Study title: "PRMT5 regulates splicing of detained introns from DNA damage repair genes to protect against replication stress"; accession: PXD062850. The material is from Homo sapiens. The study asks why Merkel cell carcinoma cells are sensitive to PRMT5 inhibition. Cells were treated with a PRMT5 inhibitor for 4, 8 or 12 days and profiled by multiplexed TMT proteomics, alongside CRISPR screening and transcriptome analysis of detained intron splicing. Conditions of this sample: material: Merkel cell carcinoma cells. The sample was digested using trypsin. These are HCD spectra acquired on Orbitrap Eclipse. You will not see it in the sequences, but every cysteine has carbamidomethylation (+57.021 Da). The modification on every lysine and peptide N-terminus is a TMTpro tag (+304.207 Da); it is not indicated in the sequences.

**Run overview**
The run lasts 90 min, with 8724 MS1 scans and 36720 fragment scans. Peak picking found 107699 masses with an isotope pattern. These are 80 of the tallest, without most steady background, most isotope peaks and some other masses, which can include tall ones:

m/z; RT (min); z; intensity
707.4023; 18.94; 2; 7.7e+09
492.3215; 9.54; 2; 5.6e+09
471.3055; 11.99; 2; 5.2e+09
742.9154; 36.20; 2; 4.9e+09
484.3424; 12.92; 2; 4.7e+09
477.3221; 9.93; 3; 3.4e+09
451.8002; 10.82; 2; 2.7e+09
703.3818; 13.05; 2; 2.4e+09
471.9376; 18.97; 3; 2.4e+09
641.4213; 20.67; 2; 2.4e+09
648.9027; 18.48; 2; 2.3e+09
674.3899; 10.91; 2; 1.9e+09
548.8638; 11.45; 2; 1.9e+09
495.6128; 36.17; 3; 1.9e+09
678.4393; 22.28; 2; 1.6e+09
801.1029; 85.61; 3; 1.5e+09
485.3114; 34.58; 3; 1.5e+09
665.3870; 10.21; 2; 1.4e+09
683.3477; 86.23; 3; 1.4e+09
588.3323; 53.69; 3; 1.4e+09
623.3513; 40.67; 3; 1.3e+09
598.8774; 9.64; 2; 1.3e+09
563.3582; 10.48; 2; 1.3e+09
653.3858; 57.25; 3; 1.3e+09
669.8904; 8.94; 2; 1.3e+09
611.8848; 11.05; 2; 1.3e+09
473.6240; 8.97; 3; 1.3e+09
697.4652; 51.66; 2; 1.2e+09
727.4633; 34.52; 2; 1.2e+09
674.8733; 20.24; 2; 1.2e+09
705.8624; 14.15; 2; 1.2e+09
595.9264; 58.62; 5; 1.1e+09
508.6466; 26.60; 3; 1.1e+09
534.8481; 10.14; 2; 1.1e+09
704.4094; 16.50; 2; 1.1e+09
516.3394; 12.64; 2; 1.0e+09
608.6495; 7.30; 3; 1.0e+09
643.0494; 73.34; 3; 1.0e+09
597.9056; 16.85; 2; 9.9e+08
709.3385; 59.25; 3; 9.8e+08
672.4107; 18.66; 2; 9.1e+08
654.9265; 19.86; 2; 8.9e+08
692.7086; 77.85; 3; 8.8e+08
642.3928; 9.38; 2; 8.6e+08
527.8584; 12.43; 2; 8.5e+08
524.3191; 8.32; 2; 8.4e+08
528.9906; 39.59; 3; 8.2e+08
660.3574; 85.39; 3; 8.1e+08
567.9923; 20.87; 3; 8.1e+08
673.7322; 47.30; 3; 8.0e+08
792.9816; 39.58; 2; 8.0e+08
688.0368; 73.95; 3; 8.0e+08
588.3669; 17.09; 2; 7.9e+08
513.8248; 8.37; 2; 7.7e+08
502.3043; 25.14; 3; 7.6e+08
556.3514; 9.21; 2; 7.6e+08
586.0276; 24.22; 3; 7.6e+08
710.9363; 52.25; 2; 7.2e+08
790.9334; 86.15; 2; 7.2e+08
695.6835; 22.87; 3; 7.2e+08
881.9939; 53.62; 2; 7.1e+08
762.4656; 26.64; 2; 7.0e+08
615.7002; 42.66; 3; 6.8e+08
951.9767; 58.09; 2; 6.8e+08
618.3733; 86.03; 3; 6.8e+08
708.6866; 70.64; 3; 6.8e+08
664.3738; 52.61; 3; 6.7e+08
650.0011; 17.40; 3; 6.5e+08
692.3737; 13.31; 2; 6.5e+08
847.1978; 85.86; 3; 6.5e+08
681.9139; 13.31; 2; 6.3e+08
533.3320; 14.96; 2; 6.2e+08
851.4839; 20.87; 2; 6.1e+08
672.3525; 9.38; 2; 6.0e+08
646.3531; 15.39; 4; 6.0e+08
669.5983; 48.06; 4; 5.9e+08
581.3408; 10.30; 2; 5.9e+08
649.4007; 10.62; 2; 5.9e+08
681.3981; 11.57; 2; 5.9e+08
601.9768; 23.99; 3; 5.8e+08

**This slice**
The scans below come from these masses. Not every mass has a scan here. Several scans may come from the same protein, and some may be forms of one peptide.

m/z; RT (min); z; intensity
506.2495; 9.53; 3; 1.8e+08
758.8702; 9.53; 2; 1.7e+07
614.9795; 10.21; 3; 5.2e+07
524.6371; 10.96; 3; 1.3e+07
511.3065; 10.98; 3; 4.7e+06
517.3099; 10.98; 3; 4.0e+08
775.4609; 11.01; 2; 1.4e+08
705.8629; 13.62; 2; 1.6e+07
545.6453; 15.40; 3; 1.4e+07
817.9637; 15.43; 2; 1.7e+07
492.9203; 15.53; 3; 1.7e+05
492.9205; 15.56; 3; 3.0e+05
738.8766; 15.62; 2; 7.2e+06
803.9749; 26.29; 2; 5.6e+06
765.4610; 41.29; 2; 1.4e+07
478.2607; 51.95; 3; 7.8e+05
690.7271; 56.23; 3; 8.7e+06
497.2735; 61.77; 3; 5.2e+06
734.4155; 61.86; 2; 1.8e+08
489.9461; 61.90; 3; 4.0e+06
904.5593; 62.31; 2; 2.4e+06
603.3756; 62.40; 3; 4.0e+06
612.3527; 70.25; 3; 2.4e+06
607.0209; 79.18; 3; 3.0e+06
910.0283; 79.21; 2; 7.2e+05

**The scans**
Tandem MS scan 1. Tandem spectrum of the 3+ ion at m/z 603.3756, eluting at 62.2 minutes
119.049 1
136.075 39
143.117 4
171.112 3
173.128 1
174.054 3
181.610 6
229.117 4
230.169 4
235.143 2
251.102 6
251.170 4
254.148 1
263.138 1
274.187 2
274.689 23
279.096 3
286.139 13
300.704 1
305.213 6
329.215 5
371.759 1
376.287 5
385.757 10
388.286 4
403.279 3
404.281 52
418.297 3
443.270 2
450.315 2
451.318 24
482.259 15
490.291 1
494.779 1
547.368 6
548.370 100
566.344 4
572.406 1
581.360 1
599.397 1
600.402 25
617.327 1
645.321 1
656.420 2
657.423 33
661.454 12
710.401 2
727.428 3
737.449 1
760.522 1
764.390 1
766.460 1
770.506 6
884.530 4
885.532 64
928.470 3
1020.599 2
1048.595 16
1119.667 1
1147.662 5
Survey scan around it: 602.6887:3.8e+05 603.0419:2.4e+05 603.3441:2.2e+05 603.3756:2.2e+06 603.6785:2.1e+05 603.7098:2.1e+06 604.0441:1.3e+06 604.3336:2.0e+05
Peak annotations: 548.370: y(2) | 885.532: b(6) | 404.281: b(1) | 136.075: immonium Y | 657.423: b(4) | 600.402: b(3) | 451.318: y(1) | 274.689: y(2)^2 | 1048.595: b(7) | 482.259: PVGID internal | 286.139: GID internal | 661.454: y(3) | 770.506: b(5) | 251.102: DY-CO internal | 305.213: whole tag | 376.287: a(1) | 1147.662: b(8) | 143.117: GI-CO internal | 229.117: ID internal | 279.096: DY internal | 171.112: GI internal | 1020.599: y(6)-H2O | 235.143: YV-CO internal | 645.321: PVGIDY internal | 760.522: y(4) | 254.148: PVG internal | 263.138: YV internal | 572.406: a(3) | 1119.667: a(8)
Top hit: VPVGIDYVIPK [0.99]

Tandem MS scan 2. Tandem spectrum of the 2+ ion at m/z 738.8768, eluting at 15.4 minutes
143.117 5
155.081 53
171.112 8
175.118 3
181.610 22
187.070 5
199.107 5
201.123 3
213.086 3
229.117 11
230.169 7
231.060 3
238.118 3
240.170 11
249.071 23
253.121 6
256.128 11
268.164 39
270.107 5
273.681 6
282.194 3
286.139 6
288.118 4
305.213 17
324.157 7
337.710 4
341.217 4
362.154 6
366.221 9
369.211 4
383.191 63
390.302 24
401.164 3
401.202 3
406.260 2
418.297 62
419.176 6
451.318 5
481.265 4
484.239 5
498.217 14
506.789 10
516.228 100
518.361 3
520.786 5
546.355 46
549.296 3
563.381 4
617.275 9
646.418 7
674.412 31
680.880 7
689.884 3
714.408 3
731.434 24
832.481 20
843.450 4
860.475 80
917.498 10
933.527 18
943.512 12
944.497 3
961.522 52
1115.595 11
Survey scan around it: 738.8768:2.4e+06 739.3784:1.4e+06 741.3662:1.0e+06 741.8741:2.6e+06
Peak annotations: 516.228: y(5) | 860.475: b(5) | 383.191: PGLD internal | 418.297: b(1) | 155.081: PG internal | 961.522: b(6) | 546.355: b(2) | 268.164: PGL internal | 674.412: b(3) | 390.302: a(1) | 731.434: b(4) | 249.071: y(2) | 832.481: a(5) | 933.527: a(6) | 305.213: whole tag | 498.217: y(5)-H2O | 943.512: b(6)-H2O | 229.117: LD internal | 1115.595: b(8) | 256.128: TPG internal | 617.275: y(6) | 171.112: GL internal | 646.418: a(3) | 362.154: y(3) | 419.176: y(4) | 286.139: GLD internal | 143.117: GL-CO internal | 199.107: TP internal | 187.070: GE internal | 270.107: GET-H2O internal | 843.450: b(5)-NH3 | 369.211: TPGL internal | 288.118: GET internal | 944.497: b(6)-NH3 | 201.123: LD-CO internal | 518.361: a(2) | 231.060: y(2)-H2O | 238.118: TPG-H2O internal | 401.164: y(4)-H2O | 714.408: b(4)-NH3
Top hit: IQQGETPGLDD [0.99]

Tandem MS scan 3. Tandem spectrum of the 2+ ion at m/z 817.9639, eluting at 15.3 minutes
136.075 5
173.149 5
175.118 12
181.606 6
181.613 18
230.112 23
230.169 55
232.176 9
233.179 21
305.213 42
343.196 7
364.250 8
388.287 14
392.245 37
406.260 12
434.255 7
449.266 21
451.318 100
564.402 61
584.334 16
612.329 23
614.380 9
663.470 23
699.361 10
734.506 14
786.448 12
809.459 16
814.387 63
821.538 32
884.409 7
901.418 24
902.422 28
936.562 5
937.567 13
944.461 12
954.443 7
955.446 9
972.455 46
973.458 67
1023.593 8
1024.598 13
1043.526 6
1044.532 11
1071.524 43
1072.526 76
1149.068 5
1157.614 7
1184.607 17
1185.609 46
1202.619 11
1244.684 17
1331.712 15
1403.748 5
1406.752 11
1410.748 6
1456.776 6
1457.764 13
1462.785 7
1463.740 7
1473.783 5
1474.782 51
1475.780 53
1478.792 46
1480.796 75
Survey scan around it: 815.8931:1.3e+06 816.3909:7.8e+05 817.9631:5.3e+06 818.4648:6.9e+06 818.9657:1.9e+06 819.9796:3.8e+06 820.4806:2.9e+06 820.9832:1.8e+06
Peak annotations: 451.318: y(1) | 814.387: b(5) | 564.402: y(2) | 972.455: b(7) | 1071.524: b(8) | 305.213: whole tag | 392.245: b(1) | 821.538: y(5) | 902.422: b(6) 13C | 901.418: b(6) | 663.470: y(3) | 612.329: b(3) | 449.266: b(2) | 1184.607: b(9) | 584.334: a(3) | 734.506: y(4) | 944.461: a(7) | 699.361: b(4) | 1023.593: y(7) | 364.250: a(1) | 954.443: b(7)-H2O | 1043.526: a(8) | 136.075: immonium Y | 936.562: y(6)
Top hit: SGYSDSAVLK [0.99]

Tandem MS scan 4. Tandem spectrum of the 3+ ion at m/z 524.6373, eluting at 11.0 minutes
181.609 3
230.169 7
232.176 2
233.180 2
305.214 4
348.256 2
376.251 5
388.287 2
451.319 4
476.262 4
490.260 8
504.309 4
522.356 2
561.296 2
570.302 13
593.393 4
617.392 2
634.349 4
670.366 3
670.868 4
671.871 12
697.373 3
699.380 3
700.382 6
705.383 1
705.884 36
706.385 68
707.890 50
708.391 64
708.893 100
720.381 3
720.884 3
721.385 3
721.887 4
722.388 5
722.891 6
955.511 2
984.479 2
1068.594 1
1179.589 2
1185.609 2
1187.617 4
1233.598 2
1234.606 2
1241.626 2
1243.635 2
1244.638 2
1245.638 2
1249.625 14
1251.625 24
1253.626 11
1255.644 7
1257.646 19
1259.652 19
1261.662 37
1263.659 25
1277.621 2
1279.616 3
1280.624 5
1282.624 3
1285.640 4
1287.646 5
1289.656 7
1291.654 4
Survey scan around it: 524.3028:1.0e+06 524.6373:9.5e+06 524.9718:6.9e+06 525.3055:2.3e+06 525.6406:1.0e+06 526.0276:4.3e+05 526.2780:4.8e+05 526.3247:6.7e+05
Peak annotations: 376.251: b(1) | 305.214: whole tag | 593.393: y(3) | 504.309: b(2) | 451.319: y(1) | 955.511: y(7) | 522.356: y(2) | 617.392: b(3) | 348.256: a(1) | 1068.594: y(8)
Top hit: AQLGGPEAAK with a sodium ion in place of a proton (+21.982 Da); the site is not settled [0.40]

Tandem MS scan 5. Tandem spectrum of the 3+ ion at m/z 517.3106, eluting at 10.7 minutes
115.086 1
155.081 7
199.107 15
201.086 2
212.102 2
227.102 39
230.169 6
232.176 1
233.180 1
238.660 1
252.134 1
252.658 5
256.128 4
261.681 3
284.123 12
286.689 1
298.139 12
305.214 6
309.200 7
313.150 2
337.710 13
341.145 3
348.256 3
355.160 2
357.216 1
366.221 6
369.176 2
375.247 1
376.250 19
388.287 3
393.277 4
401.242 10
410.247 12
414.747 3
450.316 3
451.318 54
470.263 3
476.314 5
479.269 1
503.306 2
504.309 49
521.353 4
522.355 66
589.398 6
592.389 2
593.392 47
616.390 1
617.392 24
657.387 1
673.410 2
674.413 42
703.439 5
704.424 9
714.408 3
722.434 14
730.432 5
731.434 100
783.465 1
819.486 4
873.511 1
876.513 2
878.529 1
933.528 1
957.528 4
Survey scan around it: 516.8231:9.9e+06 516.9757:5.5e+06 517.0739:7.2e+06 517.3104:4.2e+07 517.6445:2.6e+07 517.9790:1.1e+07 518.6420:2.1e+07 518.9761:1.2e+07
Peak annotations: 731.434: b(5) | 522.355: y(2) | 451.318: y(1) | 504.309: b(2) | 593.392: y(3) | 674.413: b(4) | 227.102: PE internal | 617.392: b(3) | 376.250: b(1) | 199.107: PE-CO internal | 722.434: y(4) | 284.123: GPE internal | 298.139: PEA internal | 410.247: y(5)^2 | 401.242: y(5)-H2O^2 | 704.424: y(4)-H2O | 155.081: GP internal | 589.398: a(3) | 305.214: whole tag | 476.314: a(2) | 703.439: a(5) | 819.486: y(5) | 957.528: b(7) | 341.145: GGPE internal | 348.256: a(1) | 714.408: b(5)-NH3 | 261.681: y(2)^2 | 355.160: GPEA internal | 876.513: y(6) | 212.102: GGP internal | 201.086: EA internal | 369.176: PEAA internal | 933.528: y(7) | 657.387: b(4)-NH3
Top hit: AQLGGPEAAK [0.99]

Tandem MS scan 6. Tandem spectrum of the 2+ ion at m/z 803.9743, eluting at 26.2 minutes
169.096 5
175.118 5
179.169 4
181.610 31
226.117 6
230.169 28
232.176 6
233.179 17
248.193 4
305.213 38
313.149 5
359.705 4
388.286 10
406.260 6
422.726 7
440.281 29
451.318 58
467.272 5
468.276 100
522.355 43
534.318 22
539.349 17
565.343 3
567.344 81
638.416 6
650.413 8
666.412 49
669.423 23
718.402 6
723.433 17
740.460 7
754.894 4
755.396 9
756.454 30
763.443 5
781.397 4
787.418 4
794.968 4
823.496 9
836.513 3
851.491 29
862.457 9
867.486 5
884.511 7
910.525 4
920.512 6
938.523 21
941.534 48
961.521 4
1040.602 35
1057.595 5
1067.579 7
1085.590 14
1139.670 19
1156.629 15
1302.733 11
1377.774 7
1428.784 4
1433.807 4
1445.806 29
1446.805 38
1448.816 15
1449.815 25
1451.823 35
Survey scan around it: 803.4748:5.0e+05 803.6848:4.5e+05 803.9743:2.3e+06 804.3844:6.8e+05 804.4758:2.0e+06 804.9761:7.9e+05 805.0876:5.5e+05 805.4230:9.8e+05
Peak annotations: 468.276: b(1) | 567.344: b(2) | 451.318: y(1) | 666.412: b(3) | 941.534: y(6) | 522.355: y(2) | 305.213: whole tag | 1040.602: y(7) | 756.454: y(4) | 440.281: a(1) | 851.491: b(5) | 669.423: y(3) | 938.523: b(6) | 1139.670: y(8) | 723.433: b(4) | 539.349: a(2) | 1156.629: b(8) | 1085.590: b(7) | 823.496: a(5) | 1067.579: b(7)-H2O | 884.511: y(5) | 920.512: b(6)-H2O | 638.416: a(3) | 867.486: y(5)-NH3 | 1057.595: a(7) | 794.968: precursor-H2O^2 | 910.525: a(6)
Top hit: YVVGQSFAK [0.99]
Likely co-fragmented peptide: TQPSSGVDSAVGTLPATSPQSTSVQAK (4+, m/z 803.18): 534.318: b(2) | 650.413: y(3) | 718.402: b(4) | 836.513: y(5) | 862.457: b(6) | 961.521: b(7)

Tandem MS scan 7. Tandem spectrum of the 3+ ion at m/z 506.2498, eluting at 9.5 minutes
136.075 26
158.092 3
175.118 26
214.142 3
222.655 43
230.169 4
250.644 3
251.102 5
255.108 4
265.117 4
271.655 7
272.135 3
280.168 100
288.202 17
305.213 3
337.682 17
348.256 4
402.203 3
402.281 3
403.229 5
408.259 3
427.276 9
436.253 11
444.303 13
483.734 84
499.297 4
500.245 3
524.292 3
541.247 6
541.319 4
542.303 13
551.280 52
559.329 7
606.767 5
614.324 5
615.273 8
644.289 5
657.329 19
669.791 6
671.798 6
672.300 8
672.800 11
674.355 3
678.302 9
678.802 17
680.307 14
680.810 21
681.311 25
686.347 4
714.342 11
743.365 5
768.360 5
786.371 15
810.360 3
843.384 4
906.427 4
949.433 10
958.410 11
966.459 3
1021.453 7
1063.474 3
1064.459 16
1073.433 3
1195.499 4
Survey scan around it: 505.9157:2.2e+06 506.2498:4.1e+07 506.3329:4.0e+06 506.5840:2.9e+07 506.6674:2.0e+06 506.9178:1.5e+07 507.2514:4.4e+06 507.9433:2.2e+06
Peak annotations: 280.168: y(4)^2 | 483.734: y(7)^2 | 551.280: b(2) | 222.655: y(3)^2 | 175.118: y(1) | 136.075: immonium Y | 657.329: y(5)-NH3 | 337.682: y(5)^2 | 288.202: y(2) | 1064.459: y(8)-NH3 | 786.371: y(6)-NH3 | 444.303: y(3) | 542.303: y(4)-NH3 | 958.410: b(5) | 714.342: b(3) | 436.253: b(1) | 949.433: y(7)-NH3 | 427.276: y(3)-NH3 | 615.273: b(7)^2 | 271.655: y(4)-NH3^2 | 559.329: y(4) | 541.247: y(8)^2 | 686.347: a(3) | 541.319: y(4)-H2O | 843.384: b(4) | 305.213: whole tag | 214.142: y(3)-NH3^2 | 500.245: precursor-H2O^3 | 674.355: y(5) | 966.459: y(7) | 272.135: DR internal | 408.259: a(1) | 402.203: y(6)^2 | 158.092: y(1)-NH3 | 1073.433: b(6) | 1063.474: y(8)-H2O
Top hit: MDYEDDRLR [0.99]

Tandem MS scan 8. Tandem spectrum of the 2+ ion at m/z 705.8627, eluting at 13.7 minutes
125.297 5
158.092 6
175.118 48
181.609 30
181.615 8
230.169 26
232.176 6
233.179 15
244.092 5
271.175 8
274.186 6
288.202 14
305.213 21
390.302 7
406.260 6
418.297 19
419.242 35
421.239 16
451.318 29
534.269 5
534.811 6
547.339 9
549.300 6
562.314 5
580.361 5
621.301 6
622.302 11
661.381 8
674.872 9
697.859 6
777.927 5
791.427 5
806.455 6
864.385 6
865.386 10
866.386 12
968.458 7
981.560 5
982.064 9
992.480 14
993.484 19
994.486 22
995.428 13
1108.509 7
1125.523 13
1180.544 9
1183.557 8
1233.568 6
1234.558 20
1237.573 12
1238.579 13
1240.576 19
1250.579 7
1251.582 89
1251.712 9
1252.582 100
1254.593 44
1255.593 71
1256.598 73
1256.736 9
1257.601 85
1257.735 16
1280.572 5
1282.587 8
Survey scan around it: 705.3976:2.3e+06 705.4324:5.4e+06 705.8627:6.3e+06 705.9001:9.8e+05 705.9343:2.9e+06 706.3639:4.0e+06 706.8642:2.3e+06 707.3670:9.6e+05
Peak annotations: 175.118: y(1) | 419.242: y(3) | 305.213: whole tag | 418.297: b(1) | 288.202: y(2) | 992.480: b(6) | 547.339: b(2) | 661.381: b(3) | 271.175: y(2)-NH3 | 390.302: a(1) | 864.385: y(7) | 621.301: y(5) | 158.092: y(1)-NH3 | 534.269: y(4)
Top hit: IENESDMIR [0.99]

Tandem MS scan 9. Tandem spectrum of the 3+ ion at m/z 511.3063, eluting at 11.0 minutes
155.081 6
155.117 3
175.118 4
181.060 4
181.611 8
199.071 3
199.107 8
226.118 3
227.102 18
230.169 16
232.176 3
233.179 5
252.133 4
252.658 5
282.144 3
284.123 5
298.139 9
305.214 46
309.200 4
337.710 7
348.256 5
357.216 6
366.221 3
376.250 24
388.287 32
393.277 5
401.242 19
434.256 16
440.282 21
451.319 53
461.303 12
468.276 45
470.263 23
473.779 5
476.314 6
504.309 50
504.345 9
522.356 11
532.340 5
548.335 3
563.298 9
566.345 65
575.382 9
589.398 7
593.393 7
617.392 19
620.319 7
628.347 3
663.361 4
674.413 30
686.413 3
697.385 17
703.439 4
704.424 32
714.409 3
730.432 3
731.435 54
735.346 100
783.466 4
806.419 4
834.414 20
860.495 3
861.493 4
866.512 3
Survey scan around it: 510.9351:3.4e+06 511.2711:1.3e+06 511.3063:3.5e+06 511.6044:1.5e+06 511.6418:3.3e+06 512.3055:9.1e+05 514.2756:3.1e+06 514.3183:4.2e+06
Compared with scan 5, this peptide measures about 18.01 Da lighter. The peaks in common include scan 5's b(1), b(2), b(3), b(4), b(5), y(1), y(2) and y(3). Shifted by that mass, divided by the ion's charge: that scan's y(4) to 704.424, y(5)^2 to 401.242.
Peak annotations: 731.435: b(5) | 451.319: y(1) | 504.309: b(2) | 305.214: whole tag | 704.424: y(4) | 674.413: b(4) | 376.250: b(1) | 401.242: y(5)^2 | 617.392: b(3) | 522.356: y(2) | 575.382: y(3)-H2O | 504.345: y(2)-H2O | 589.398: a(3) | 593.393: y(3) | 476.314: a(2) | 348.256: a(1) | 783.466: y(5)-H2O | 703.439: a(5) | 714.409: b(5)-NH3 | 686.413: y(4)-H2O
Top hit: AQLGGPE[Dehydrated]AAK [0.90]

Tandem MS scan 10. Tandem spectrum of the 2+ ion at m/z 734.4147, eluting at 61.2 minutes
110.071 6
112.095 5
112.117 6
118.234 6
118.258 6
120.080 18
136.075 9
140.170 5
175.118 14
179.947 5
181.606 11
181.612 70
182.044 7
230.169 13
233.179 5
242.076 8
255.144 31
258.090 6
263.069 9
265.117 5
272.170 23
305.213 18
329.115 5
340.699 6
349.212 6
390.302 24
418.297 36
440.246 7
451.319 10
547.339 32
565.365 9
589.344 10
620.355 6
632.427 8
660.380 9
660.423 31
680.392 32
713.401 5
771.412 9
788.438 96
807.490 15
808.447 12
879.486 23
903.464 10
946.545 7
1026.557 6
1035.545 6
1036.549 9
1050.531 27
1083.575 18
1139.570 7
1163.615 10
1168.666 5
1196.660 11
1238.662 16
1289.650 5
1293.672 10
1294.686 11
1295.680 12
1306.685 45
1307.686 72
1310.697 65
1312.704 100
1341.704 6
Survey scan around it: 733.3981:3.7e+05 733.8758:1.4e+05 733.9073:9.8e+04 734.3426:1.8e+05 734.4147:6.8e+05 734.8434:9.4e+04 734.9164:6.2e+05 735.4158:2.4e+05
Peak annotations: 788.438: y(7) | 418.297: b(1) | 680.392: b(3) | 255.144: y(2)-NH3 | 1050.531: y(9) | 390.302: a(1) | 879.486: b(5) | 272.170: y(2) | 120.080: immonium F | 1083.575: b(7) | 305.213: whole tag | 175.118: y(1) | 808.447: b(4) | 1196.660: b(8) | 903.464: y(8) | 589.344: y(5) | 660.380: y(6) | 771.412: y(7)-NH3 | 565.365: b(2) | 1026.557: b(6) | 1168.666: a(8)
Top hit: LFDQAFGLPR [0.99]

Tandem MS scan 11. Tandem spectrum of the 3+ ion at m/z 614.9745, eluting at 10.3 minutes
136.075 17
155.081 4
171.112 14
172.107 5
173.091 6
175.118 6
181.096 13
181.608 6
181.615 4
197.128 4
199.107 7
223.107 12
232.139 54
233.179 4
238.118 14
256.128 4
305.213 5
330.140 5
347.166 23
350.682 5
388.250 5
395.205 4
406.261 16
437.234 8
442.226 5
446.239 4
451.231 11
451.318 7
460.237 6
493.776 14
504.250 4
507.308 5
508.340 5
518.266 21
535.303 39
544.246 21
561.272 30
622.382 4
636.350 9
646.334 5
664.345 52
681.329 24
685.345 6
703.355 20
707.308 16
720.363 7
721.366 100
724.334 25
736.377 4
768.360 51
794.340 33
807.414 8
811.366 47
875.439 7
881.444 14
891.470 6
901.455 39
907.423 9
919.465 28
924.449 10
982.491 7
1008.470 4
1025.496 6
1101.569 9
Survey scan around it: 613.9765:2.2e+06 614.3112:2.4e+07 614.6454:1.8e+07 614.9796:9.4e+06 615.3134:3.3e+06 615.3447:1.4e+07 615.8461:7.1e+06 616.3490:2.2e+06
Peak annotations: 721.366: b(4) | 232.139: y(2) | 664.345: b(3) | 811.366: y(7) | 901.455: b(6)-H2O | 535.303: b(2) | 794.340: y(7)-NH3 | 561.272: y(5) | 919.465: b(6) | 724.334: y(6) | 347.166: y(3) | 544.246: y(5)-NH3 | 703.355: b(4)-H2O | 136.075: immonium Y | 406.261: b(1) | 707.308: y(6)-NH3 | 238.118: GPT-H2O internal | 171.112: PT-CO internal | 181.096: PT-H2O internal | 924.449: y(8) | 1101.569: b(8)-H2O | 636.350: a(3) | 907.423: y(8)-NH3 | 199.107: PT internal | 891.470: a(6) | 1025.496: y(9) | 175.118: y(1) | 330.140: y(3)-NH3 | 646.334: b(3)-H2O | 305.213: whole tag | 507.308: a(2) | 1008.470: y(9)-NH3 | 155.081: GP internal | 256.128: GPT internal | 504.250: y(4)
Top hit: TEEGPTLSYGR[Deamidated]DGR [0.90]

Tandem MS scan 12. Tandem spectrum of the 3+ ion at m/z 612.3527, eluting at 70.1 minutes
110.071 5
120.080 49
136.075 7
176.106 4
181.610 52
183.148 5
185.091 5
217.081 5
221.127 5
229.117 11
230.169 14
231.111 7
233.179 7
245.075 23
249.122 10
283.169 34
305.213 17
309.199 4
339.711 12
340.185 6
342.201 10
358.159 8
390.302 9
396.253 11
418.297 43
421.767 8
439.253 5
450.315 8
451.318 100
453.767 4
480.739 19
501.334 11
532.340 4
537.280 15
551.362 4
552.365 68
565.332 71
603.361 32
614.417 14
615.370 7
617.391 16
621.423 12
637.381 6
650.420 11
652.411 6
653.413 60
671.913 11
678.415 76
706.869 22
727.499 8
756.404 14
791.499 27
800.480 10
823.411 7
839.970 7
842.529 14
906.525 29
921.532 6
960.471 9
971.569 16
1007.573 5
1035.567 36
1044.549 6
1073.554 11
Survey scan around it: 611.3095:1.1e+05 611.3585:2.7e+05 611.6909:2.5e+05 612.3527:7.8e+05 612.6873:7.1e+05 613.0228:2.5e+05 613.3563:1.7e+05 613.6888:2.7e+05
Peak annotations: 451.318: y(1) | 678.415: b(3) | 565.332: b(2) | 552.365: y(2) | 653.413: y(3) | 120.080: immonium F | 418.297: b(1) | 1035.567: b(6) | 906.525: b(5) | 791.499: b(4) | 245.075: DE internal | 305.213: whole tag | 971.569: b(6)-CH4SO | 842.529: b(5)-CH4SO | 614.417: b(3)-CH4SO | 229.117: LD internal | 501.334: b(2)-CH4SO | 650.420: a(3) | 342.201: LLD internal | 249.122: FT internal | 800.480: y(4) | 390.302: a(1) | 727.499: b(4)-CH4SO | 358.159: LDE internal | 231.111: FT-H2O internal | 1044.549: y(6) | 1007.573: a(6) | 221.127: FT-CO internal | 217.081: DE-CO internal
Top hit: IM[Oxidation]LLDEFTTK [0.99]
Likely co-fragmented peptide: EYPEHLPLEVLEAGIK (4+, m/z 612.10): 621.423: y(3) | 823.411: b(4) | 960.471: b(5) | 1073.554: b(6)

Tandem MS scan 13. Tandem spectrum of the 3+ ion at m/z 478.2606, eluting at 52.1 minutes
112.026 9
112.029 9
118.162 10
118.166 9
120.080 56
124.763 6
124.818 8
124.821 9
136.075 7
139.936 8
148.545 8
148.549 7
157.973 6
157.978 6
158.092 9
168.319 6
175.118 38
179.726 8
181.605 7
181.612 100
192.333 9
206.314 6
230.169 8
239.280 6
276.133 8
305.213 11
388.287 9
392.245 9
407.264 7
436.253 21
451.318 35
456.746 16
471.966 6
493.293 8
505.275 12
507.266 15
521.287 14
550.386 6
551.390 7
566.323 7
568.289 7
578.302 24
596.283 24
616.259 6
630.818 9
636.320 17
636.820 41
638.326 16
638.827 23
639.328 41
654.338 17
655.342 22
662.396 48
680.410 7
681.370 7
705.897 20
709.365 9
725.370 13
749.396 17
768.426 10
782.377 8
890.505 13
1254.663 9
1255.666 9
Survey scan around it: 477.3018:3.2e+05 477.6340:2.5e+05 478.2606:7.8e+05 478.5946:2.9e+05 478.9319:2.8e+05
Peak annotations: none made
Top hit: no confident match

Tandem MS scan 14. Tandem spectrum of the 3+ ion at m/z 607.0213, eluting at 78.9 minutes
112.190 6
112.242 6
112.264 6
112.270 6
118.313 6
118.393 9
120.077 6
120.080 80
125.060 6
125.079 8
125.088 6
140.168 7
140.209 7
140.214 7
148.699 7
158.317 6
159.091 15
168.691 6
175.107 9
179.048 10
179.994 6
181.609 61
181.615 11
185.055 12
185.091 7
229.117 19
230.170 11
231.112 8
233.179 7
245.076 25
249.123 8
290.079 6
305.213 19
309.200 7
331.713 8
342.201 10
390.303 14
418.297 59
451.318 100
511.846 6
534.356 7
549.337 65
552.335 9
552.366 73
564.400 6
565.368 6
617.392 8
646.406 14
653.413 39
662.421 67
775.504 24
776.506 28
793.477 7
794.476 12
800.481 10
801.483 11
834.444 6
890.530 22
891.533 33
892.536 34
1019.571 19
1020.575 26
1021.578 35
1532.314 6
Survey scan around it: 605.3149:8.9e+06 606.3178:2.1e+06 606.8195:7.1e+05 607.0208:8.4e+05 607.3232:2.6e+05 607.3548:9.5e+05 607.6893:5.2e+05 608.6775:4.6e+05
Against scan 12, the neutral mass is about 15.99 Da lighter. Shared peaks include scan 12's b(1), y(1), y(2), y(3) and y(4). Shifted by that mass: scan 12's b(2) to 549.337, b(3) to 662.421, b(4) to 775.504, b(5) to 890.530, b(6) to 1019.571.
Peak annotations: 451.318: y(1) | 120.080: immonium F | 552.366: y(2) | 662.421: b(3) | 549.337: b(2) | 418.297: b(1) | 653.413: y(3) | 245.076: DE internal | 775.504: b(4) | 890.530: b(5) | 1019.571: b(6) | 229.117: LD internal | 305.213: whole tag | 390.303: a(1) | 800.481: y(4) | 342.201: LLD internal | 231.112: FT-H2O internal | 249.123: FT internal | 534.356: y(2)-H2O
Top hit: IMLLDEFTTK [0.99]

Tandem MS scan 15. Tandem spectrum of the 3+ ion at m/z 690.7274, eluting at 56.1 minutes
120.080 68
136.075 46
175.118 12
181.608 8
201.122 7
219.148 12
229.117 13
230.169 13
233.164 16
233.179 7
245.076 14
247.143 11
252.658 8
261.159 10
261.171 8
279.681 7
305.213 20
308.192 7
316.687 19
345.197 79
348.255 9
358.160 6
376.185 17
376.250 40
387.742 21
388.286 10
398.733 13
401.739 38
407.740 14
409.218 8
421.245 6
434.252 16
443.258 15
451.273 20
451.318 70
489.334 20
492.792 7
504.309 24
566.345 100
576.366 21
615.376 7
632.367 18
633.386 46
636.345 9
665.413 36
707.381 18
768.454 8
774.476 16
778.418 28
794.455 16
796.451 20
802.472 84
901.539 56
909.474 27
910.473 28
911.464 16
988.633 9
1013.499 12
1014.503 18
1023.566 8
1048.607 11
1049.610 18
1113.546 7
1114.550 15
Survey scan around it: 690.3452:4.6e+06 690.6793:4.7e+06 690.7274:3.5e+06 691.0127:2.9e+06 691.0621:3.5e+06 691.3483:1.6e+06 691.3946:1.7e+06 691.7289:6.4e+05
Peak annotations: 566.345: y(2) | 802.472: b(5) | 451.318: y(1) | 120.080: immonium F | 901.539: b(6) | 376.250: b(1) | 665.413: y(3) | 910.473: y(5) 13C | 909.474: y(5) | 504.309: b(2) | 305.213: whole tag | 632.367: b(3) | 376.185: FLD internal | 774.476: a(5) | 794.455: y(4) | 233.164: FL-CO internal | 245.076: DE internal | 229.117: LD internal | 219.148: VF-CO internal | 1048.607: b(7) | 247.143: VF internal | 261.159: FL internal | 348.255: a(1) | 201.122: LD-CO internal | 358.160: LDE internal
Top hit: AQQGIVFLDEVDK [0.99]
Likely co-fragmented peptide: ALSGYCGFMAANLYAR (3+, m/z 690.35): 175.118: y(1) | 409.218: y(3) | 489.334: b(2) | 576.366: b(3) | 633.386: b(4) | 636.345: y(5) | 707.381: y(6) | 778.418: y(7) | 796.451: b(5) | 1013.499: b(7) | 1113.546: y(10)

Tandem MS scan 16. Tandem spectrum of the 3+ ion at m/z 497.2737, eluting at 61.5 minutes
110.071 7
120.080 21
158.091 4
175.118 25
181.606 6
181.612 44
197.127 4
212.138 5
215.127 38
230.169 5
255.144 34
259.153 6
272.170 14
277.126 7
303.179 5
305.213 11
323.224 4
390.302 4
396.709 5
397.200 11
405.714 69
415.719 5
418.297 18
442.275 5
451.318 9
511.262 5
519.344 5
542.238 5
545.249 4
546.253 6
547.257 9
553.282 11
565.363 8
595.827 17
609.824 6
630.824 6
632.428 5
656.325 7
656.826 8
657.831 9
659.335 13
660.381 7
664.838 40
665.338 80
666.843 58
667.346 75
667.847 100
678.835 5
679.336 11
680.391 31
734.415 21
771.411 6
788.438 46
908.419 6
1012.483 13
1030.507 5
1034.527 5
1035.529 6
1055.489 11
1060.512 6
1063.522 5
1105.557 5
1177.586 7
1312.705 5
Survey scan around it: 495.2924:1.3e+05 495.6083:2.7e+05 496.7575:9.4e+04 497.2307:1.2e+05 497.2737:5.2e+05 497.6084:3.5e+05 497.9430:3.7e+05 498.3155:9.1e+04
Compared with scan 10, the neutral mass is about 21.98 Da heavier. Shared peaks include that scan's b(1), b(2), y(1), y(2), y(6) and y(7). Shifted by that mass: scan 10's b(7) to 1105.557.
Peak annotations: 788.438: y(7) | 255.144: y(2)-NH3 | 175.118: y(1) | 120.080: immonium F | 418.297: b(1) | 272.170: y(2) | 305.213: whole tag | 1055.489: y(9)-NH3 | 565.363: b(2) | 660.381: y(6) | 771.411: y(7)-NH3 | 908.419: y(8)-NH3 | 442.275: y(4) | 1105.557: b(7) | 390.302: a(1) | 158.091: y(1)-NH3
Top hit: LFDQAFGLPR, carrying a sodium ion in place of a proton (+21.982 Da) at an undetermined site [0.90]

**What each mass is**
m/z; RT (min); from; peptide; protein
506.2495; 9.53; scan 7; MDYEDDRLR; MATR3
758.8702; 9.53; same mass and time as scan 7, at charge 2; MDYEDDRLR; MATR3
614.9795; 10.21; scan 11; TEEGPTLSYGR[Deamidated]DGR; MATR3
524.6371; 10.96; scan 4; AQLGGPEAAK + a sodium ion in place of a proton (+21.982 Da) (site open) (only a guess); HSPB1, if the peptide is right
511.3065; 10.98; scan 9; AQLGGPE[Dehydrated]AAK; HSPB1
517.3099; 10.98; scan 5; AQLGGPEAAK; HSPB1
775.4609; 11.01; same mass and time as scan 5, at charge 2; AQLGGPEAAK; HSPB1
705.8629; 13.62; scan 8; IENESDMIR; STXBP3
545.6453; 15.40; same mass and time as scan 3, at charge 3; SGYSDSAVLK; MATR3
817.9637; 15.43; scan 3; SGYSDSAVLK; MATR3
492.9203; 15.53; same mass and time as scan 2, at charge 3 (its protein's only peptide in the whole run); IQQGETPGLDD; ZNF143 (rests on one peptide)
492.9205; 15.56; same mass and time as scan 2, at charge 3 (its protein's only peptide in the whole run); IQQGETPGLDD; ZNF143 (rests on one peptide)
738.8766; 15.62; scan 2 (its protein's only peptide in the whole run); IQQGETPGLDD; ZNF143 (rests on one peptide)
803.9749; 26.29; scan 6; YVVGQSFAK; CLPX
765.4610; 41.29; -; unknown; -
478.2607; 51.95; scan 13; unknown; -
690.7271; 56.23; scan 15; AQQGIVFLDEVDK; CLPX
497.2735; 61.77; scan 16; LFDQAFGLPR, carrying a sodium ion in place of a proton (+21.982 Da) at an undetermined site; HSPB1
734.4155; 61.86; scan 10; LFDQAFGLPR; HSPB1
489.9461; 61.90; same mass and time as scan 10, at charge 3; LFDQAFGLPR; HSPB1
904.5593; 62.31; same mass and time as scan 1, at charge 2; VPVGIDYVIPK; MATR3
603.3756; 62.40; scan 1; VPVGIDYVIPK; MATR3
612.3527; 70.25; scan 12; IM[Oxidation]LLDEFTTK; STXBP3
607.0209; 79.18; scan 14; IMLLDEFTTK; STXBP3
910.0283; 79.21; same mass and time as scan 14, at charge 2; IMLLDEFTTK; STXBP3

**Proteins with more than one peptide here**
- Scans 1, 3, 7 and 11: 4 peptides of Matrin-3 (MATR3, P43243). These scans cover residues 150-163, 217-225, 506-515 and 788-798 of its 847 residues.
- Scans 5, 9, 10 and 16: 2 peptides of Heat shock protein beta-1 (HSPB1, P04792). These scans cover residues 28-37 and 189-198 of its 205 residues. Scan 4 may belong here too.
- Scans 6 and 15: 2 peptides of ATP-dependent clpX-like chaperone, mitochondrial (CLPX, O76031). These scans cover residues 179-187 and 350-362 of its 633 residues.
- Scans 8, 12 and 14: 2 peptides of Syntaxin-binding protein 3 (STXBP3, O00186). These scans cover residues 34-43 and 432-440 of its 592 residues.